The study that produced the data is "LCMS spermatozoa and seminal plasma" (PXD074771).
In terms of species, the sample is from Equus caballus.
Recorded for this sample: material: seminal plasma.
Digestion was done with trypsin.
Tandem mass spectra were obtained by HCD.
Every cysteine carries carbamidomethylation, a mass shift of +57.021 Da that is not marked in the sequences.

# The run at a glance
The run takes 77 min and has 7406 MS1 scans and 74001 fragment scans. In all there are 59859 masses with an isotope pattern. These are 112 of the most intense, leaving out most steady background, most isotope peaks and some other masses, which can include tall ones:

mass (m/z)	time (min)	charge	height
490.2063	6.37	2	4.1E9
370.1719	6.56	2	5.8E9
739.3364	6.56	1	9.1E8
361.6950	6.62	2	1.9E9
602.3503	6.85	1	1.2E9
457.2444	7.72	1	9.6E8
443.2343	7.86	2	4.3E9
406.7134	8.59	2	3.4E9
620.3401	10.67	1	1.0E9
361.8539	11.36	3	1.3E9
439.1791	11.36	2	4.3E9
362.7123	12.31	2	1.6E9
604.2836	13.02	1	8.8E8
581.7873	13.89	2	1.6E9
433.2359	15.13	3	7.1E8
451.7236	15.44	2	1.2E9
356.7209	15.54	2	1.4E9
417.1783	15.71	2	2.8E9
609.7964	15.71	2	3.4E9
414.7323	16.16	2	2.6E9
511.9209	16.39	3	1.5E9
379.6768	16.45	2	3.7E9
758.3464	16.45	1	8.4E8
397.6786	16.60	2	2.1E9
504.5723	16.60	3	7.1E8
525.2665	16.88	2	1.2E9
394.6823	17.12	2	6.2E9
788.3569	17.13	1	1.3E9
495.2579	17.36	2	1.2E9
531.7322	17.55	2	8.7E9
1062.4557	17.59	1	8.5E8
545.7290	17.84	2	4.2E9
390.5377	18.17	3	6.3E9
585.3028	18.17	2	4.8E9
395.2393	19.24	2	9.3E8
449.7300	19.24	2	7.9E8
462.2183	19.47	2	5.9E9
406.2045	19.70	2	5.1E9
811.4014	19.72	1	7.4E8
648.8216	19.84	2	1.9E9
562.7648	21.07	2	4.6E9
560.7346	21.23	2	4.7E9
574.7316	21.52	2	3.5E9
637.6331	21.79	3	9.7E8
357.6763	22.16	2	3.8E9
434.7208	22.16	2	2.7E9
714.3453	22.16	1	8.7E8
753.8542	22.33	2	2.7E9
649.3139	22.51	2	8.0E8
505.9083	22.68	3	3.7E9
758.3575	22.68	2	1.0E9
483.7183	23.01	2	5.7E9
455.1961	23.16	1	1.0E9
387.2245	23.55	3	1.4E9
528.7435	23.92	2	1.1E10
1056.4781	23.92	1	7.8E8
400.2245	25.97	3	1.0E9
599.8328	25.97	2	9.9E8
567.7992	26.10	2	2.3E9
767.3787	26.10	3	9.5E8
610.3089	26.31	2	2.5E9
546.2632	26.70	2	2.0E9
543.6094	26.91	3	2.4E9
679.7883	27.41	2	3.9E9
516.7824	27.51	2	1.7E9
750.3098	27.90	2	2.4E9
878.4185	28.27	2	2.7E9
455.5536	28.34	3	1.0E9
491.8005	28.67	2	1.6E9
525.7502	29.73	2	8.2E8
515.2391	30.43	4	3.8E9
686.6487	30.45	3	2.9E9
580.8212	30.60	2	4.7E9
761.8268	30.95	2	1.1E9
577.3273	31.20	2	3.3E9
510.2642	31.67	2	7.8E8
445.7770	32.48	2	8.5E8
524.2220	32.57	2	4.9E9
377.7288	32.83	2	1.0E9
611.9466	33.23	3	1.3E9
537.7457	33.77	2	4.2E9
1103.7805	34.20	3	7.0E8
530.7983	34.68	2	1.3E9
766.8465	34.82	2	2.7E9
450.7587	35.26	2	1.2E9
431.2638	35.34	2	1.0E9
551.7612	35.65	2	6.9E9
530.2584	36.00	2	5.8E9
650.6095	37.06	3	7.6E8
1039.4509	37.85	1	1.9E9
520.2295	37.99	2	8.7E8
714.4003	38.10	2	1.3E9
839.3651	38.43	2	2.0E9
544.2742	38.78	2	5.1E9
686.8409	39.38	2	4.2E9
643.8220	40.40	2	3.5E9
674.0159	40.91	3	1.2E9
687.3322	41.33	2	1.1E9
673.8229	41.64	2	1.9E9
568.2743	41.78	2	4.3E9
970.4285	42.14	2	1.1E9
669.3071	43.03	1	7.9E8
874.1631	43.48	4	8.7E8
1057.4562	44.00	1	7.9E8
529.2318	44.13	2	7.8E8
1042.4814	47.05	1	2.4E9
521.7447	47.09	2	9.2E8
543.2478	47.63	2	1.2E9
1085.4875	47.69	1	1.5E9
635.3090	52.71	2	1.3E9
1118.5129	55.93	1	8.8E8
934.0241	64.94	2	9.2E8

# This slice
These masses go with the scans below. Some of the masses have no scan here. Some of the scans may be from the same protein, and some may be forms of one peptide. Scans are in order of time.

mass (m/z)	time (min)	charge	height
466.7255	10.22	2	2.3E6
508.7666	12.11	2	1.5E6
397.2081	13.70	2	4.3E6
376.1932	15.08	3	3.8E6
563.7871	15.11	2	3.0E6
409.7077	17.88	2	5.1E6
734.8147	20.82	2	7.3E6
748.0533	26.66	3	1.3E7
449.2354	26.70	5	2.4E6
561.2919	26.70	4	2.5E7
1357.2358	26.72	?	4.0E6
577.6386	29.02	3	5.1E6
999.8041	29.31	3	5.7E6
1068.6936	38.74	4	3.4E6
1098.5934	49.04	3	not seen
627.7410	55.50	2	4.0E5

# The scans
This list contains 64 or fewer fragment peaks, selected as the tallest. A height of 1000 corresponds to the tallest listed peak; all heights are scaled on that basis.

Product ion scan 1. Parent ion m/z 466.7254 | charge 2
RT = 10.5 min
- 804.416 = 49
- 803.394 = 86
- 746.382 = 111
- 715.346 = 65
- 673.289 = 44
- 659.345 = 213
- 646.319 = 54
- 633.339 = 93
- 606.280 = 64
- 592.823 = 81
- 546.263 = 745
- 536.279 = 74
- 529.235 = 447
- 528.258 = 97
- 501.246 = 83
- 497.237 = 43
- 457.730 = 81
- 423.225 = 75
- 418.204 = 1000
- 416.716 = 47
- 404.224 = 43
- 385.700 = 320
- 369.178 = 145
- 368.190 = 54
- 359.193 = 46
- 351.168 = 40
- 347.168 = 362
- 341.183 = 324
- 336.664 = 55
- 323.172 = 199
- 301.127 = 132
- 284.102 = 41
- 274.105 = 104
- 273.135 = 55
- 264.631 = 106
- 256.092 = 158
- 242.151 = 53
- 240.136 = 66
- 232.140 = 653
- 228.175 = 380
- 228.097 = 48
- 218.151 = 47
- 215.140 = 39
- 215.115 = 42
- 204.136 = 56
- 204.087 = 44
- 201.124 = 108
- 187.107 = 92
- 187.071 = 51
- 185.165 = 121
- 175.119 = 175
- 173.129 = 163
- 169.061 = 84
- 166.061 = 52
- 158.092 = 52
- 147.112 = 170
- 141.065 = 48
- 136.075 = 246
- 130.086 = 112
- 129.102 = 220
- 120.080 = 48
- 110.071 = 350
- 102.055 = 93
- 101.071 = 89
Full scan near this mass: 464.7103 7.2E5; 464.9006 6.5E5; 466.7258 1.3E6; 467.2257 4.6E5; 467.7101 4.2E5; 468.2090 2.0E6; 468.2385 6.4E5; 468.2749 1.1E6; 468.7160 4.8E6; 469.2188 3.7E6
Assigned peaks: [(101.071, "Imm-Q"), (102.055, "a1"), (158.092, "y1-NH3"), (169.061, "b2-H2O"), (173.129, "internal SL-CO"), (175.119, "y1"), (187.071, "b2"), (201.124, "internal SL"), (215.115, "y2-NH3"), (232.140, "y2"), (242.151, "internal LQ"), (256.092, "b3-H2O"), (274.105, "b3"), (347.168, "y3"), (369.178, "b4-H2O"), (418.204, "y4"), (497.237, "b5-H2O"), (529.235, "y5-NH3"), (546.263, "y5"), (659.345, "y6"), (746.382, "y7"), (803.394, "y8")]
Best hit: EGSLQAN(deam)GR (0.99)
Protein: Ceruloplasmin (CP, F6PQ46)

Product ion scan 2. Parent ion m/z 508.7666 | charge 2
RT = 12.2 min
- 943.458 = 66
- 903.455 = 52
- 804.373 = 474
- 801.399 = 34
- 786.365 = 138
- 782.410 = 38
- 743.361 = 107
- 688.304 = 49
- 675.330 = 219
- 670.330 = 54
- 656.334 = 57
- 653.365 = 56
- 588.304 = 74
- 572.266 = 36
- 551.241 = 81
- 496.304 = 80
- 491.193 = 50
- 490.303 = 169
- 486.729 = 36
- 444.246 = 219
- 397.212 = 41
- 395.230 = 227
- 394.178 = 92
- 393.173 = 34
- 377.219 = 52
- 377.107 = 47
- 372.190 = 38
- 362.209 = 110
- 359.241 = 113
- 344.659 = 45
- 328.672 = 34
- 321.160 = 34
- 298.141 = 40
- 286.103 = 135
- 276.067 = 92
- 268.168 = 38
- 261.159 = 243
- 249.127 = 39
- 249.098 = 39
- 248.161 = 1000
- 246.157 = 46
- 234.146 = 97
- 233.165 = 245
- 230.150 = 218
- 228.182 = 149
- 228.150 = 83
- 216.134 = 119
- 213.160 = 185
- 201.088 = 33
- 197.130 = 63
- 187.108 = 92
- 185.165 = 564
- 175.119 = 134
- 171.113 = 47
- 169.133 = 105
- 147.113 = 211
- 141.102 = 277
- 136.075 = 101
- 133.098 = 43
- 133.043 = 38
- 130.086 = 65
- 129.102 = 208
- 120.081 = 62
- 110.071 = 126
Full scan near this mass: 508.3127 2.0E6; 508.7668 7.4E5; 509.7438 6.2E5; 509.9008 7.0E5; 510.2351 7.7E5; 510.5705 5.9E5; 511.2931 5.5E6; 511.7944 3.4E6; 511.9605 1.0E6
Assigned peaks: [(129.102, "y1-H2O"), (130.086, "y1-NH3"), (147.113, "y1"), (185.165, "a2"), (213.160, "b2"), (298.141, "internal PAE"), (394.178, "y8-NH3++"), (444.246, "y4"), (588.304, "y6"), (675.330, "y7"), (786.365, "y8-H2O"), (804.373, "y8")]
Best hit: LVESGSPAEK (0.99)
Protein: Na(+)/H(+) exchange regulatory cofactor NHE-RF (NHERF1, F7C1X7)

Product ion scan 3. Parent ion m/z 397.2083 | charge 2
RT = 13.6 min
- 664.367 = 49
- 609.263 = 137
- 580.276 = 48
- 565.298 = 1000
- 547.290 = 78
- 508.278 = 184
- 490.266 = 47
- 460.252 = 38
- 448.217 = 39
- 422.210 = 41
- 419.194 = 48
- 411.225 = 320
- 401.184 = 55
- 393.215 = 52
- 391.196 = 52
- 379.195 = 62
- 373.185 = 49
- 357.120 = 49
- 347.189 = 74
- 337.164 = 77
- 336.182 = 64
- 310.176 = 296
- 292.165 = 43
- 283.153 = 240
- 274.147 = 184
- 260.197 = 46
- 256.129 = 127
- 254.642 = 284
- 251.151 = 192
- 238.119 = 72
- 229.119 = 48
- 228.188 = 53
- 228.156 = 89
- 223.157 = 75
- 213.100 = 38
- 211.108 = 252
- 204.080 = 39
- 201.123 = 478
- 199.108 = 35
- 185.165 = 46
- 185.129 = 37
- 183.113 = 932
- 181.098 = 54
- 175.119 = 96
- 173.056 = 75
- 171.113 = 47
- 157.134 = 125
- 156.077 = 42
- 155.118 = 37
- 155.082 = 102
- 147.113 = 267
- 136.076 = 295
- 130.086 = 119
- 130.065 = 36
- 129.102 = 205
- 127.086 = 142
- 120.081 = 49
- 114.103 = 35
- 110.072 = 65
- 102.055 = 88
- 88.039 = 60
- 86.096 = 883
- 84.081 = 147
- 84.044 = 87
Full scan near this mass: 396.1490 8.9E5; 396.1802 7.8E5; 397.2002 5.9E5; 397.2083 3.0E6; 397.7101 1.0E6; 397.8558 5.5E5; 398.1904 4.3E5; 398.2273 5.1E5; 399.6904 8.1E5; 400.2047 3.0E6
Assigned peaks: [(84.044, "Imm-E-H2O"), (84.081, "Imm-K-NH3"), (102.055, "a1"), (127.086, "internal GP-CO"), (129.102, "y1-H2O"), (130.086, "y1-NH3"), (136.076, "Imm-Y"), (147.113, "y1"), (155.082, "internal GP"), (171.113, "internal PT-CO"), (181.098, "internal PT-H2O"), (199.108, "internal PT"), (201.123, "a2"), (211.108, "b2-H2O"), (229.119, "b2"), (238.119, "internal GPT-H2O"), (254.642, "y4++"), (256.129, "internal GPT"), (274.147, "y5-H2O++"), (283.153, "y5++"), (292.165, "y2-H2O"), (310.176, "y2"), (393.215, "y3-H2O"), (411.225, "y3"), (419.194, "internal GPTY"), (490.266, "y4-H2O"), (508.278, "y4"), (547.290, "y5-H2O"), (565.298, "y5"), (664.367, "y6")]
Best hit: EVGPTYK (0.99)
Protein: Ceruloplasmin (CP, F6PQ46)

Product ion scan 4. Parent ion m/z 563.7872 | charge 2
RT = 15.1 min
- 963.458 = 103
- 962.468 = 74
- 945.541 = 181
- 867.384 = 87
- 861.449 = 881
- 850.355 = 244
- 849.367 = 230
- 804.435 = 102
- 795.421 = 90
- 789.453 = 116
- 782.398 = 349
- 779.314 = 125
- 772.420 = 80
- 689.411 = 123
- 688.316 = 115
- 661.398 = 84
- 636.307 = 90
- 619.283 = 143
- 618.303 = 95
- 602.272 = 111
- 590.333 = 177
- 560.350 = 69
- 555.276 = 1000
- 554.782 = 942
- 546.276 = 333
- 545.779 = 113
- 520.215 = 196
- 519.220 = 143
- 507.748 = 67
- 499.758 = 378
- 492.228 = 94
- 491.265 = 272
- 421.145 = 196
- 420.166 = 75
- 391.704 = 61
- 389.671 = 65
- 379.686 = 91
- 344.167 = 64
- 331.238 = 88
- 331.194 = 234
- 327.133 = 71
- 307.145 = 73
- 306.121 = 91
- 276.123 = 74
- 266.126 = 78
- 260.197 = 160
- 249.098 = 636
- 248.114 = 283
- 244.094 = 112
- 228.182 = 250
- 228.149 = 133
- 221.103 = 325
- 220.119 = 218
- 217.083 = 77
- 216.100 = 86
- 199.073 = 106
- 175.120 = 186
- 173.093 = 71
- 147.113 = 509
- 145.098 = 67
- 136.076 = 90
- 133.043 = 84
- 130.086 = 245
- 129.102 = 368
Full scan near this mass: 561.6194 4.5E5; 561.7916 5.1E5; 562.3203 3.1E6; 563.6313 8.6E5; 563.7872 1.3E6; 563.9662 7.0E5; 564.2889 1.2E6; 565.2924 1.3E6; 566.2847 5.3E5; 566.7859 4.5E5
Assigned peaks: [(129.102, "y1-H2O"), (130.086, "y1-NH3"), (133.043, "Imm-C(cam)"), (147.113, "y1"), (248.114, "b2-H2O"), (249.098, "b2-NH3"), (260.197, "y2"), (266.126, "b2"), (306.121, "b3-NH3"), (331.238, "y3"), (389.671, "b7-H2O++"), (420.166, "b4-H2O"), (421.145, "b4-NH3"), (491.265, "y4"), (499.758, "y9++"), (520.215, "b5-NH3"), (554.782, "precursor-H2O++"), (555.276, "precursor-NH3++"), (590.333, "y5"), (618.303, "b6-H2O"), (619.283, "b6-NH3"), (636.307, "b6"), (689.411, "y6"), (779.314, "b7-NH3"), (804.435, "y7"), (849.367, "b8-H2O"), (850.355, "b8-NH3"), (861.449, "y8"), (867.384, "b8"), (962.468, "b9-H2O")]
Best hit: QHGDVVCAIK (0.99)
Protein: Na(+)/H(+) exchange regulatory cofactor NHE-RF (NHERF1, F7C1X7)

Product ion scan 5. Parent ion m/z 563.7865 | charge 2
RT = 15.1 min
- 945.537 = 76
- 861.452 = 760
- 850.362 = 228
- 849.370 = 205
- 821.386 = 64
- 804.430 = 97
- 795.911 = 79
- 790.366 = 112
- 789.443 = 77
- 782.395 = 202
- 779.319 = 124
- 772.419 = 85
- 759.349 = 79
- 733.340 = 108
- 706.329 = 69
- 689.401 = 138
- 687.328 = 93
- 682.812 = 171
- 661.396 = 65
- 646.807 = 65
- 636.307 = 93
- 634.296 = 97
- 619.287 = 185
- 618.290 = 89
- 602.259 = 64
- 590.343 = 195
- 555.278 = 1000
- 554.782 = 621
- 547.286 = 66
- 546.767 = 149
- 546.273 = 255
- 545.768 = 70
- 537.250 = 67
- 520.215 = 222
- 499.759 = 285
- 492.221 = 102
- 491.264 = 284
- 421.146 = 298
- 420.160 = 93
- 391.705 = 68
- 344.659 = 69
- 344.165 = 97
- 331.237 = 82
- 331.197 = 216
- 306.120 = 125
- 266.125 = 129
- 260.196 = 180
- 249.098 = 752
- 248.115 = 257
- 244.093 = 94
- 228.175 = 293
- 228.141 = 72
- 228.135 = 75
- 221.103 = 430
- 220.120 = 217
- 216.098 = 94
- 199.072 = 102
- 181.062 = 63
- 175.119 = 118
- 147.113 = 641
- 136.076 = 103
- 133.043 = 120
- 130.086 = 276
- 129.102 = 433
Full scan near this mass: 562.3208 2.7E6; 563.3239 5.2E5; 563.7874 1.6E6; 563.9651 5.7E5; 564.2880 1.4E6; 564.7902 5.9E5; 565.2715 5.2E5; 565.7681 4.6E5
The same precursor as scan 4 and at about the same time. Shared peaks include that scan's y1, y2, y3, y4, y6, y7, y8 and y9++.
Assigned peaks: [(129.102, "y1-H2O"), (130.086, "y1-NH3"), (133.043, "Imm-C(cam)"), (147.113, "y1"), (248.115, "b2-H2O"), (249.098, "b2-NH3"), (260.196, "y2"), (266.125, "b2"), (306.120, "b3-NH3"), (331.237, "y3"), (420.160, "b4-H2O"), (421.146, "b4-NH3"), (491.264, "y4"), (499.759, "y9++"), (520.215, "b5-NH3"), (554.782, "precursor-H2O++"), (555.278, "precursor-NH3++"), (619.287, "b6-NH3"), (636.307, "b6"), (689.401, "y6"), (779.319, "b7-NH3"), (804.430, "y7"), (849.370, "b8-H2O"), (850.362, "b8-NH3"), (861.452, "y8")]
Best hit: QHGDVVCAIK (0.99)
Protein: Na(+)/H(+) exchange regulatory cofactor NHE-RF (NHERF1, F7C1X7)

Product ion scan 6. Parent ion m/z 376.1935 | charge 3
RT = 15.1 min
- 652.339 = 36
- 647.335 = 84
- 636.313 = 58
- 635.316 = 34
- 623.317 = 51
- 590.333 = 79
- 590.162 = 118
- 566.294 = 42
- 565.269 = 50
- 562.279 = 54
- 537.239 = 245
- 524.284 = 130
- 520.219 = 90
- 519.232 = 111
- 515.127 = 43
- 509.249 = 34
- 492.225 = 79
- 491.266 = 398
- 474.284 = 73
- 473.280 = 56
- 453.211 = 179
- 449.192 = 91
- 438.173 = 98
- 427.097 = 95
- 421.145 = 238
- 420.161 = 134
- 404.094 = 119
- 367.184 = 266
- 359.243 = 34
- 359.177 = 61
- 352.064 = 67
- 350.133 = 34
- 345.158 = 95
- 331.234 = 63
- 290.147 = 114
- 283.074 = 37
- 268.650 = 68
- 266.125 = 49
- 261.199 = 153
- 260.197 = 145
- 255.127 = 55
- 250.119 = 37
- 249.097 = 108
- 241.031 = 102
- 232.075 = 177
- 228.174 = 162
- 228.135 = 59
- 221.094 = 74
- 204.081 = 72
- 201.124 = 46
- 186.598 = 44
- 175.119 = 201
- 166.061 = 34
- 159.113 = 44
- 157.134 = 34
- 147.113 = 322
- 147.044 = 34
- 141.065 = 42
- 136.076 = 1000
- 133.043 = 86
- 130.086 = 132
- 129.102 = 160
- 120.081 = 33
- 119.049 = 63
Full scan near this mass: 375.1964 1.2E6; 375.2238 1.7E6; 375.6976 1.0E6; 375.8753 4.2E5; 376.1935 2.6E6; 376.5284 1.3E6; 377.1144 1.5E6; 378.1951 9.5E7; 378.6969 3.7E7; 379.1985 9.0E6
Same neutral mass as scan 5, in a different charge state and at about the same time. The peaks in common include that scan's b2, b6, y1, y2, y3 and y4.
Assigned peaks: [(129.102, "y1-H2O"), (130.086, "y1-NH3"), (133.043, "Imm-C(cam)"), (147.113, "y1"), (249.097, "b2-NH3"), (260.197, "y2"), (266.125, "b2"), (331.234, "y3"), (345.158, "internal CAI"), (359.177, "internal VVC"), (420.161, "b4-H2O"), (421.145, "b4-NH3"), (438.173, "b4"), (491.266, "y4"), (509.249, "a5"), (519.232, "b5-H2O"), (520.219, "b5-NH3"), (537.239, "b5"), (590.333, "y5"), (636.313, "b6")]
Best hit: QHGDVVCAIK (0.99)
Protein: Na(+)/H(+) exchange regulatory cofactor NHE-RF (NHERF1, F7C1X7)

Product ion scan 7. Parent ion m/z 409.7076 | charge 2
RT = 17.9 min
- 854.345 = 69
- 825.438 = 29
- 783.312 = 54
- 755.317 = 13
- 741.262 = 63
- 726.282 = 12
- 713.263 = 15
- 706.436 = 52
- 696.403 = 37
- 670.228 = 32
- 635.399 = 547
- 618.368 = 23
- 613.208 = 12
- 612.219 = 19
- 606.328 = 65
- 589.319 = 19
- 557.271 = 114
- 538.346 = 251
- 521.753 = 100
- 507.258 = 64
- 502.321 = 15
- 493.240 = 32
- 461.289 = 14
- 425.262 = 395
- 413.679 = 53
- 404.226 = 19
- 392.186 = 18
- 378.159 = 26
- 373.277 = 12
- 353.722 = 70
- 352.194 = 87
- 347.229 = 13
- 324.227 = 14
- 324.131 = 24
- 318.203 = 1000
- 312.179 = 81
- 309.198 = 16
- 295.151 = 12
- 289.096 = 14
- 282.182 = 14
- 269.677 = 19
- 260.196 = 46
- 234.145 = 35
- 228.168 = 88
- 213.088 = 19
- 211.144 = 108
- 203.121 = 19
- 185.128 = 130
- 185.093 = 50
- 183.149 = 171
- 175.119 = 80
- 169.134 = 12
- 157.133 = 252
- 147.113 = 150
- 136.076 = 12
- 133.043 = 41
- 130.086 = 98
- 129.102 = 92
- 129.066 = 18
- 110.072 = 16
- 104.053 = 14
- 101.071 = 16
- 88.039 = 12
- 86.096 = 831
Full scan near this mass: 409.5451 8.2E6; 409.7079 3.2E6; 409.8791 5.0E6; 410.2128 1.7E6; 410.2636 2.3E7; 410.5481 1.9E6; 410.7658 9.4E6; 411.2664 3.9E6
Assigned peaks: [(86.096, "Imm-L/I"), (88.039, "a1"), (129.102, "y1-H2O"), (130.086, "y1-NH3"), (133.043, "Imm-C(cam)"), (147.113, "y1"), (185.093, "a2"), (213.088, "b2"), (234.145, "y2"), (295.151, "y5-NH3++"), (347.229, "y3"), (352.194, "y6++"), (507.258, "y4"), (606.328, "y5")]
Best hit: DPVCLSK (0.99)
Protein: Ceruloplasmin (CP, F6PQ46)
Further peaks fit a co-eluting peptide: LAPLLHR, charge 2, m/z 410.26; its peaks: y1 175.119, b2 185.128, b3 282.182, y2 312.179, y3 425.262, y4 538.346, y5 635.399, y6 706.436

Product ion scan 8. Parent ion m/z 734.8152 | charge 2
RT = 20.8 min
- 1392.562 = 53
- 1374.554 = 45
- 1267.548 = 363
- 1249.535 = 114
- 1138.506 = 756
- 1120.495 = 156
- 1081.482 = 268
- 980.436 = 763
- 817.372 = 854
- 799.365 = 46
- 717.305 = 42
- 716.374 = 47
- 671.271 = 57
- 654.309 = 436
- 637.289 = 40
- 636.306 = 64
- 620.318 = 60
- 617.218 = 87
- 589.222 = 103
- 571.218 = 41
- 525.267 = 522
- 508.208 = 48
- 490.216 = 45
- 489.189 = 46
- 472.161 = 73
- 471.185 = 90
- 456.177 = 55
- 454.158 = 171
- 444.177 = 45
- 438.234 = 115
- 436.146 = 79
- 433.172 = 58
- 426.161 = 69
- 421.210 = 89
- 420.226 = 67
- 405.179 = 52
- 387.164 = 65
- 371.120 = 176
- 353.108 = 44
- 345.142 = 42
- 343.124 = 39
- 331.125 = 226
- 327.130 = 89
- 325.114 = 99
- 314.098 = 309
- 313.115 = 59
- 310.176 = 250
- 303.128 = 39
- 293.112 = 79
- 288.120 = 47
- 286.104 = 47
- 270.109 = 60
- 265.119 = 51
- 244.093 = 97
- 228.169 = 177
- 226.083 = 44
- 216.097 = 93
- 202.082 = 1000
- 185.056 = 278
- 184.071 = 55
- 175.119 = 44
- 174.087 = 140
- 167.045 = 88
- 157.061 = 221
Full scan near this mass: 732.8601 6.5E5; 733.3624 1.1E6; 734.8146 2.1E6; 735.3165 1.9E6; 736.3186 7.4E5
Assigned peaks: [(174.087, "a2"), (184.071, "b2-H2O"), (185.056, "b2-NH3"), (202.082, "b2"), (216.097, "internal SQ"), (226.083, "internal NE-H2O"), (244.093, "internal NE"), (265.119, "internal TY"), (270.109, "internal EGT-H2O"), (288.120, "internal EGT"), (293.112, "internal YE"), (303.128, "a3"), (310.176, "y2"), (313.115, "b3-H2O"), (314.098, "b3-NH3"), (327.130, "internal ESQ-H2O"), (331.125, "b3"), (345.142, "internal ESQ"), (371.120, "b4-NH3"), (420.226, "y3-H2O"), (421.210, "y3-NH3"), (438.234, "y3"), (456.177, "internal YYE"), (471.185, "b5-H2O"), (489.189, "b5"), (525.267, "y4"), (637.289, "y5-NH3"), (654.309, "y5"), (799.365, "y6-H2O"), (817.372, "y6"), (980.436, "y7"), (1081.482, "y8"), (1120.495, "y9-H2O"), (1138.506, "y9"), (1249.535, "y10-H2O"), (1267.548, "y10")]
Best hit: SNEGTYYESQYK (0.99)
Protein: Ceruloplasmin (CP, F6PQ46)

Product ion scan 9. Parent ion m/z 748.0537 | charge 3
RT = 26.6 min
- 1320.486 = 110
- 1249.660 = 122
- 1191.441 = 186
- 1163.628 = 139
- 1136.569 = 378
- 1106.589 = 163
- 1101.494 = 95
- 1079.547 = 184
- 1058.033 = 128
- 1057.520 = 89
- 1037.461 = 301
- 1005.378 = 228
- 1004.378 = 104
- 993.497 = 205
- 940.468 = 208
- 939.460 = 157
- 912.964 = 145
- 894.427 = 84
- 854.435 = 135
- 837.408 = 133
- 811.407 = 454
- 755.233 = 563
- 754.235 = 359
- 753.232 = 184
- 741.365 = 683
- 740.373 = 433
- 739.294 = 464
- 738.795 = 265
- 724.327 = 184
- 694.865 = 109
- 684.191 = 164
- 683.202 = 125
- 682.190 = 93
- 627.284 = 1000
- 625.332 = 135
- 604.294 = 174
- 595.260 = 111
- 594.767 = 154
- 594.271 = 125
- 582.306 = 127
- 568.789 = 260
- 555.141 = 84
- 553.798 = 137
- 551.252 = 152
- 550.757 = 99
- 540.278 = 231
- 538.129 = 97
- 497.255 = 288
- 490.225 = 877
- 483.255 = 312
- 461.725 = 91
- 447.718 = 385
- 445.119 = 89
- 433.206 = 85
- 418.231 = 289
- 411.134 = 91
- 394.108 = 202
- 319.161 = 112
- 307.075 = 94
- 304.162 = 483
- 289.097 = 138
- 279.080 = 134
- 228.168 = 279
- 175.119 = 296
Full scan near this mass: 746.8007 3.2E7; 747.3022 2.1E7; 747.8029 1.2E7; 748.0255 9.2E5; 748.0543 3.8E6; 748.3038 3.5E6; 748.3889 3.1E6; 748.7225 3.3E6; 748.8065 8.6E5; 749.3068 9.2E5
Assigned peaks: [(319.161, "y3"), (418.231, "y4"), (447.718, "b8++"), (497.255, "b9++"), (540.278, "y10++"), (553.798, "b10++"), (568.789, "y11++"), (582.306, "b11++"), (604.294, "y6"), (625.332, "y12++"), (694.865, "b13++"), (724.327, "b6"), (741.365, "y7"), (837.408, "b7"), (854.435, "y8"), (894.427, "b8"), (912.964, "b17++"), (993.497, "b9"), (1057.520, "y20++"), (1079.547, "y10"), (1106.589, "b10"), (1136.569, "y11"), (1249.660, "y12")]
Best hit: KAEEEHLGVLGPQLHADVGDK (0.99)
Protein: Ceruloplasmin (CP, F6PQ46)

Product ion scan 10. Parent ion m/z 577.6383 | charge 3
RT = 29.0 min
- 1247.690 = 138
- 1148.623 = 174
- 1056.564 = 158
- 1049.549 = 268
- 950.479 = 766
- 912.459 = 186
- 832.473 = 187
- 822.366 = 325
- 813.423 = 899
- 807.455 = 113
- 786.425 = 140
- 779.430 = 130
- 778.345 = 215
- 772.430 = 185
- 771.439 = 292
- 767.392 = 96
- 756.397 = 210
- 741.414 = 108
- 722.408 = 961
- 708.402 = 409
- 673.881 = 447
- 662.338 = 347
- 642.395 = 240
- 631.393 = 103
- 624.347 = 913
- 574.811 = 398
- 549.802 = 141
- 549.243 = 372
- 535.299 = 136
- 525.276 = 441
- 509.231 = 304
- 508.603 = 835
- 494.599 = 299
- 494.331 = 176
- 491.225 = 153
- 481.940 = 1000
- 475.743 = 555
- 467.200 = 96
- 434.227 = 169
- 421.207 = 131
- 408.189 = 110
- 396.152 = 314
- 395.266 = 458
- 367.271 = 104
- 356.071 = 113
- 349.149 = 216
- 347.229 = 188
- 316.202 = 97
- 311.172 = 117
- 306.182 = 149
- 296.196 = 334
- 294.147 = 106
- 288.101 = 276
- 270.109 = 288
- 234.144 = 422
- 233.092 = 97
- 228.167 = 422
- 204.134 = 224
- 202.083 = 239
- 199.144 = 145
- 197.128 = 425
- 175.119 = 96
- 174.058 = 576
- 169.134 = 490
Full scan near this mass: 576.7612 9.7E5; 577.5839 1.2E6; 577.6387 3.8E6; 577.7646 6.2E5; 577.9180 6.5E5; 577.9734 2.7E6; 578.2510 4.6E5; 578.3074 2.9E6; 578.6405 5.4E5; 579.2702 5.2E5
Assigned peaks: [(169.134, "internal PV-CO"), (174.058, "b1"), (197.128, "internal PV"), (199.144, "internal VV"), (234.144, "y2"), (288.101, "b2"), (296.196, "internal PVV"), (311.172, "internal NPV"), (347.229, "y3"), (395.266, "internal PVVV"), (467.200, "b4-NH3"), (475.743, "y10++"), (481.940, "y15+++"), (494.331, "internal PVVVV"), (525.276, "y11++"), (574.811, "y12++"), (624.347, "y13++"), (631.393, "internal PVVVVH"), (673.881, "y14++"), (722.408, "y15++"), (756.397, "y8"), (779.430, "y16++"), (813.423, "y9"), (950.479, "y10"), (1049.549, "y11"), (1148.623, "y12"), (1247.690, "y13")]
Best hit: (ac)-MNPVVVVHGGGASHISK (0.99)
Protein: Isoaspartyl peptidase/L-asparaginase (ASRGL1, F6R089)

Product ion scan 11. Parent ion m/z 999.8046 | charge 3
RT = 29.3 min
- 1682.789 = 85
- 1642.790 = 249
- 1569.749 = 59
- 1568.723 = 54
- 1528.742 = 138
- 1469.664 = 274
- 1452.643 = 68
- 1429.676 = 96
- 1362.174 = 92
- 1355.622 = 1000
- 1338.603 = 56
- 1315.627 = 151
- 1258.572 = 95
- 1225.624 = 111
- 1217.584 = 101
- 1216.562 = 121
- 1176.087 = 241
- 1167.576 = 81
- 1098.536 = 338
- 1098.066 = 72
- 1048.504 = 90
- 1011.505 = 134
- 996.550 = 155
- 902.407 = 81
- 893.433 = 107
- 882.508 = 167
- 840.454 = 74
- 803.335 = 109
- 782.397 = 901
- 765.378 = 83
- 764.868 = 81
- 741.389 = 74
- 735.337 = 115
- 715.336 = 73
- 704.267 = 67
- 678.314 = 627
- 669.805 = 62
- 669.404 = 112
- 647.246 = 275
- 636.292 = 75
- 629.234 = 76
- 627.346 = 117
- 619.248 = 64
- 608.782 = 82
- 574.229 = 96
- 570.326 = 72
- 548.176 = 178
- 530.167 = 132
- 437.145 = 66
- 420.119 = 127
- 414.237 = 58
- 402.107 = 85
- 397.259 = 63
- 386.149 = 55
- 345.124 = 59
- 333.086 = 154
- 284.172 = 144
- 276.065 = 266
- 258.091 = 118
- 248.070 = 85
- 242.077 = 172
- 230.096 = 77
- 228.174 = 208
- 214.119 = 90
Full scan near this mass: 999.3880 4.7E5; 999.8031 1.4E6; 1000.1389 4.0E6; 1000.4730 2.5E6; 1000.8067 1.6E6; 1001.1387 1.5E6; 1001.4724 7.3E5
Assigned peaks: nothing assigned
Best hit: unknown

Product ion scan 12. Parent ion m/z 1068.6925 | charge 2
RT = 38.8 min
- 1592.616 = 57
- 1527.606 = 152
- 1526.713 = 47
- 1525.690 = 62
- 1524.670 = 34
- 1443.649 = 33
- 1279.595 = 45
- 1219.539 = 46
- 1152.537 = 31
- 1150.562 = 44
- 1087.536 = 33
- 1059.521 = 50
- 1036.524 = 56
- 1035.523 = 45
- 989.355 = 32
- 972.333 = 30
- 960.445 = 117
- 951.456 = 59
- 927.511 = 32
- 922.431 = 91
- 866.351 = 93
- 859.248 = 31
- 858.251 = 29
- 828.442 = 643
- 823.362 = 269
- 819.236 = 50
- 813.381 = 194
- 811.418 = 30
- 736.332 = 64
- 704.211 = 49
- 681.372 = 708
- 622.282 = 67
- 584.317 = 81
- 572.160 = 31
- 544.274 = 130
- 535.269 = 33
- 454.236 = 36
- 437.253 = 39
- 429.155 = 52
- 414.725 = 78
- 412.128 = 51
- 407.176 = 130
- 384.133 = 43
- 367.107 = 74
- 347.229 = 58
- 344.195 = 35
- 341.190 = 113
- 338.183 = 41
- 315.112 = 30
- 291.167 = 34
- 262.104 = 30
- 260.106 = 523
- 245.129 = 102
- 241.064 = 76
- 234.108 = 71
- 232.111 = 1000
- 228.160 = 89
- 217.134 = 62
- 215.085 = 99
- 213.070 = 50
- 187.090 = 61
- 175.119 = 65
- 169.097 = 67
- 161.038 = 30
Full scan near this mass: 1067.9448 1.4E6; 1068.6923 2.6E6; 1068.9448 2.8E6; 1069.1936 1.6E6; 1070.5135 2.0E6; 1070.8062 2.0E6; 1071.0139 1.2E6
Assigned peaks: nothing assigned
Best hit: none found

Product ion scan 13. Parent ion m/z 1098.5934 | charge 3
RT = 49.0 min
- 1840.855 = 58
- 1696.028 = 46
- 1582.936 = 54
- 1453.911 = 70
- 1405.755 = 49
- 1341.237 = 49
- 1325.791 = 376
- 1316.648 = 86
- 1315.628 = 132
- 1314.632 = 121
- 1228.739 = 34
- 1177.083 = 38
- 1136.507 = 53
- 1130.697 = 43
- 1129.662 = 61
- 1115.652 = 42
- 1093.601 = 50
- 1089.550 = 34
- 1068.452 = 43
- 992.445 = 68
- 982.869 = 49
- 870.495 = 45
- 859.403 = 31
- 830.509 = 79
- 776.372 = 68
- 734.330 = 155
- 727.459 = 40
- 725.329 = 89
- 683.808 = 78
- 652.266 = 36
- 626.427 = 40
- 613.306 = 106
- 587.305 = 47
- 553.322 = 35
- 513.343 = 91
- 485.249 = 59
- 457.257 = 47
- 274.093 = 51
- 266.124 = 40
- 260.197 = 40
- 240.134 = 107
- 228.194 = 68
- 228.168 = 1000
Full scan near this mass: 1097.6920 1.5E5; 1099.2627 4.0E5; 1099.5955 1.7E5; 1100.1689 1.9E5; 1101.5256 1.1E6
Assigned peaks: [(260.197, "y2"), (266.124, "internal HQ"), (457.257, "a4"), (485.249, "b4"), (513.343, "y5"), (613.306, "b5"), (626.427, "y6"), (683.808, "b12-H2O++"), (727.459, "y13++"), (734.330, "b13-H2O++"), (776.372, "b6"), (830.509, "y8"), (859.403, "b7-H2O"), (982.869, "y26+++"), (992.445, "b8"), (1129.662, "y10"), (1136.507, "b10"), (1228.739, "y11"), (1325.791, "y12"), (1341.237, "y24++"), (1453.911, "y13"), (1582.936, "y14"), (1696.028, "y15"), (1840.855, "b16")]
Best hit: ALYHQYTDGSFTTILEKPVWLGFLGPVIK (0.99)
Protein: Ceruloplasmin (CP, F6PQ46)

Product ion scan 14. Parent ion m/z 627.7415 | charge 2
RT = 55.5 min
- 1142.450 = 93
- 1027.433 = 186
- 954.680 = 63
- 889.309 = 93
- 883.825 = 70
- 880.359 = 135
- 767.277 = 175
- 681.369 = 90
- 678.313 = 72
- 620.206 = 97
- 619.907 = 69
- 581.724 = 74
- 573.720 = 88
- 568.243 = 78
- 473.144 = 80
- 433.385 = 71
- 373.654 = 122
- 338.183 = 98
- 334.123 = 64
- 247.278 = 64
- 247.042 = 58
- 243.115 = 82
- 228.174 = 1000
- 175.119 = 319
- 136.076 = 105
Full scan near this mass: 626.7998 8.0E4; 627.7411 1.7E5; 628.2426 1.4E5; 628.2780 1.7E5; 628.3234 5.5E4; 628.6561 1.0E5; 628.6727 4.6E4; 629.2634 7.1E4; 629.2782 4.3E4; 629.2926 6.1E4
Assigned peaks: nothing assigned
Best hit: unidentified

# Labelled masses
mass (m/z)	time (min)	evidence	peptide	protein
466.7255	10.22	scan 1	EGSLQAN(deam)GR	Ceruloplasmin (F6PQ46)
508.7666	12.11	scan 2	LVESGSPAEK	NHERF1
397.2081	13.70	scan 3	EVGPTYK	Ceruloplasmin (F6PQ46)
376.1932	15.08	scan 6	QHGDVVCAIK	NHERF1
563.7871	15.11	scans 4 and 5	QHGDVVCAIK	NHERF1
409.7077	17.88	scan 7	DPVCLSK	Ceruloplasmin (F6PQ46)
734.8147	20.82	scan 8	SNEGTYYESQYK	Ceruloplasmin (F6PQ46)
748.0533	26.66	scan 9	KAEEEHLGVLGPQLHADVGDK	Ceruloplasmin (F6PQ46)
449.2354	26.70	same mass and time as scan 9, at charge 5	KAEEEHLGVLGPQLHADVGDK	Ceruloplasmin (F6PQ46)
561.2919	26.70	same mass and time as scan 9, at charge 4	KAEEEHLGVLGPQLHADVGDK	Ceruloplasmin (F6PQ46)
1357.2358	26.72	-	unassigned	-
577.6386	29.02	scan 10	(ac)-MNPVVVVHGGGASHISK	ASRGL1
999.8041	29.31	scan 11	unassigned	-
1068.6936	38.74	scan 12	unassigned	-
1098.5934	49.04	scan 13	ALYHQYTDGSFTTILEKPVWLGFLGPVIK	Ceruloplasmin (F6PQ46)
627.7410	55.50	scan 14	unassigned	-

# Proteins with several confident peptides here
- Scans 1, 3, 7, 8, 9 and 13: 6 peptides of Ceruloplasmin (CP, F6PQ46). These scans cover residues 69-97, 484-495, 523-536, 561-569 and 799-819 of its 1066 residues.
- Scans 2, 4, 5 and 6: 2 peptides of Na(+)/H(+) exchange regulatory cofactor NHE-RF (NHERF1, F7C1X7). These scans cover residues 41-50 and 239-248 of its 386 residues.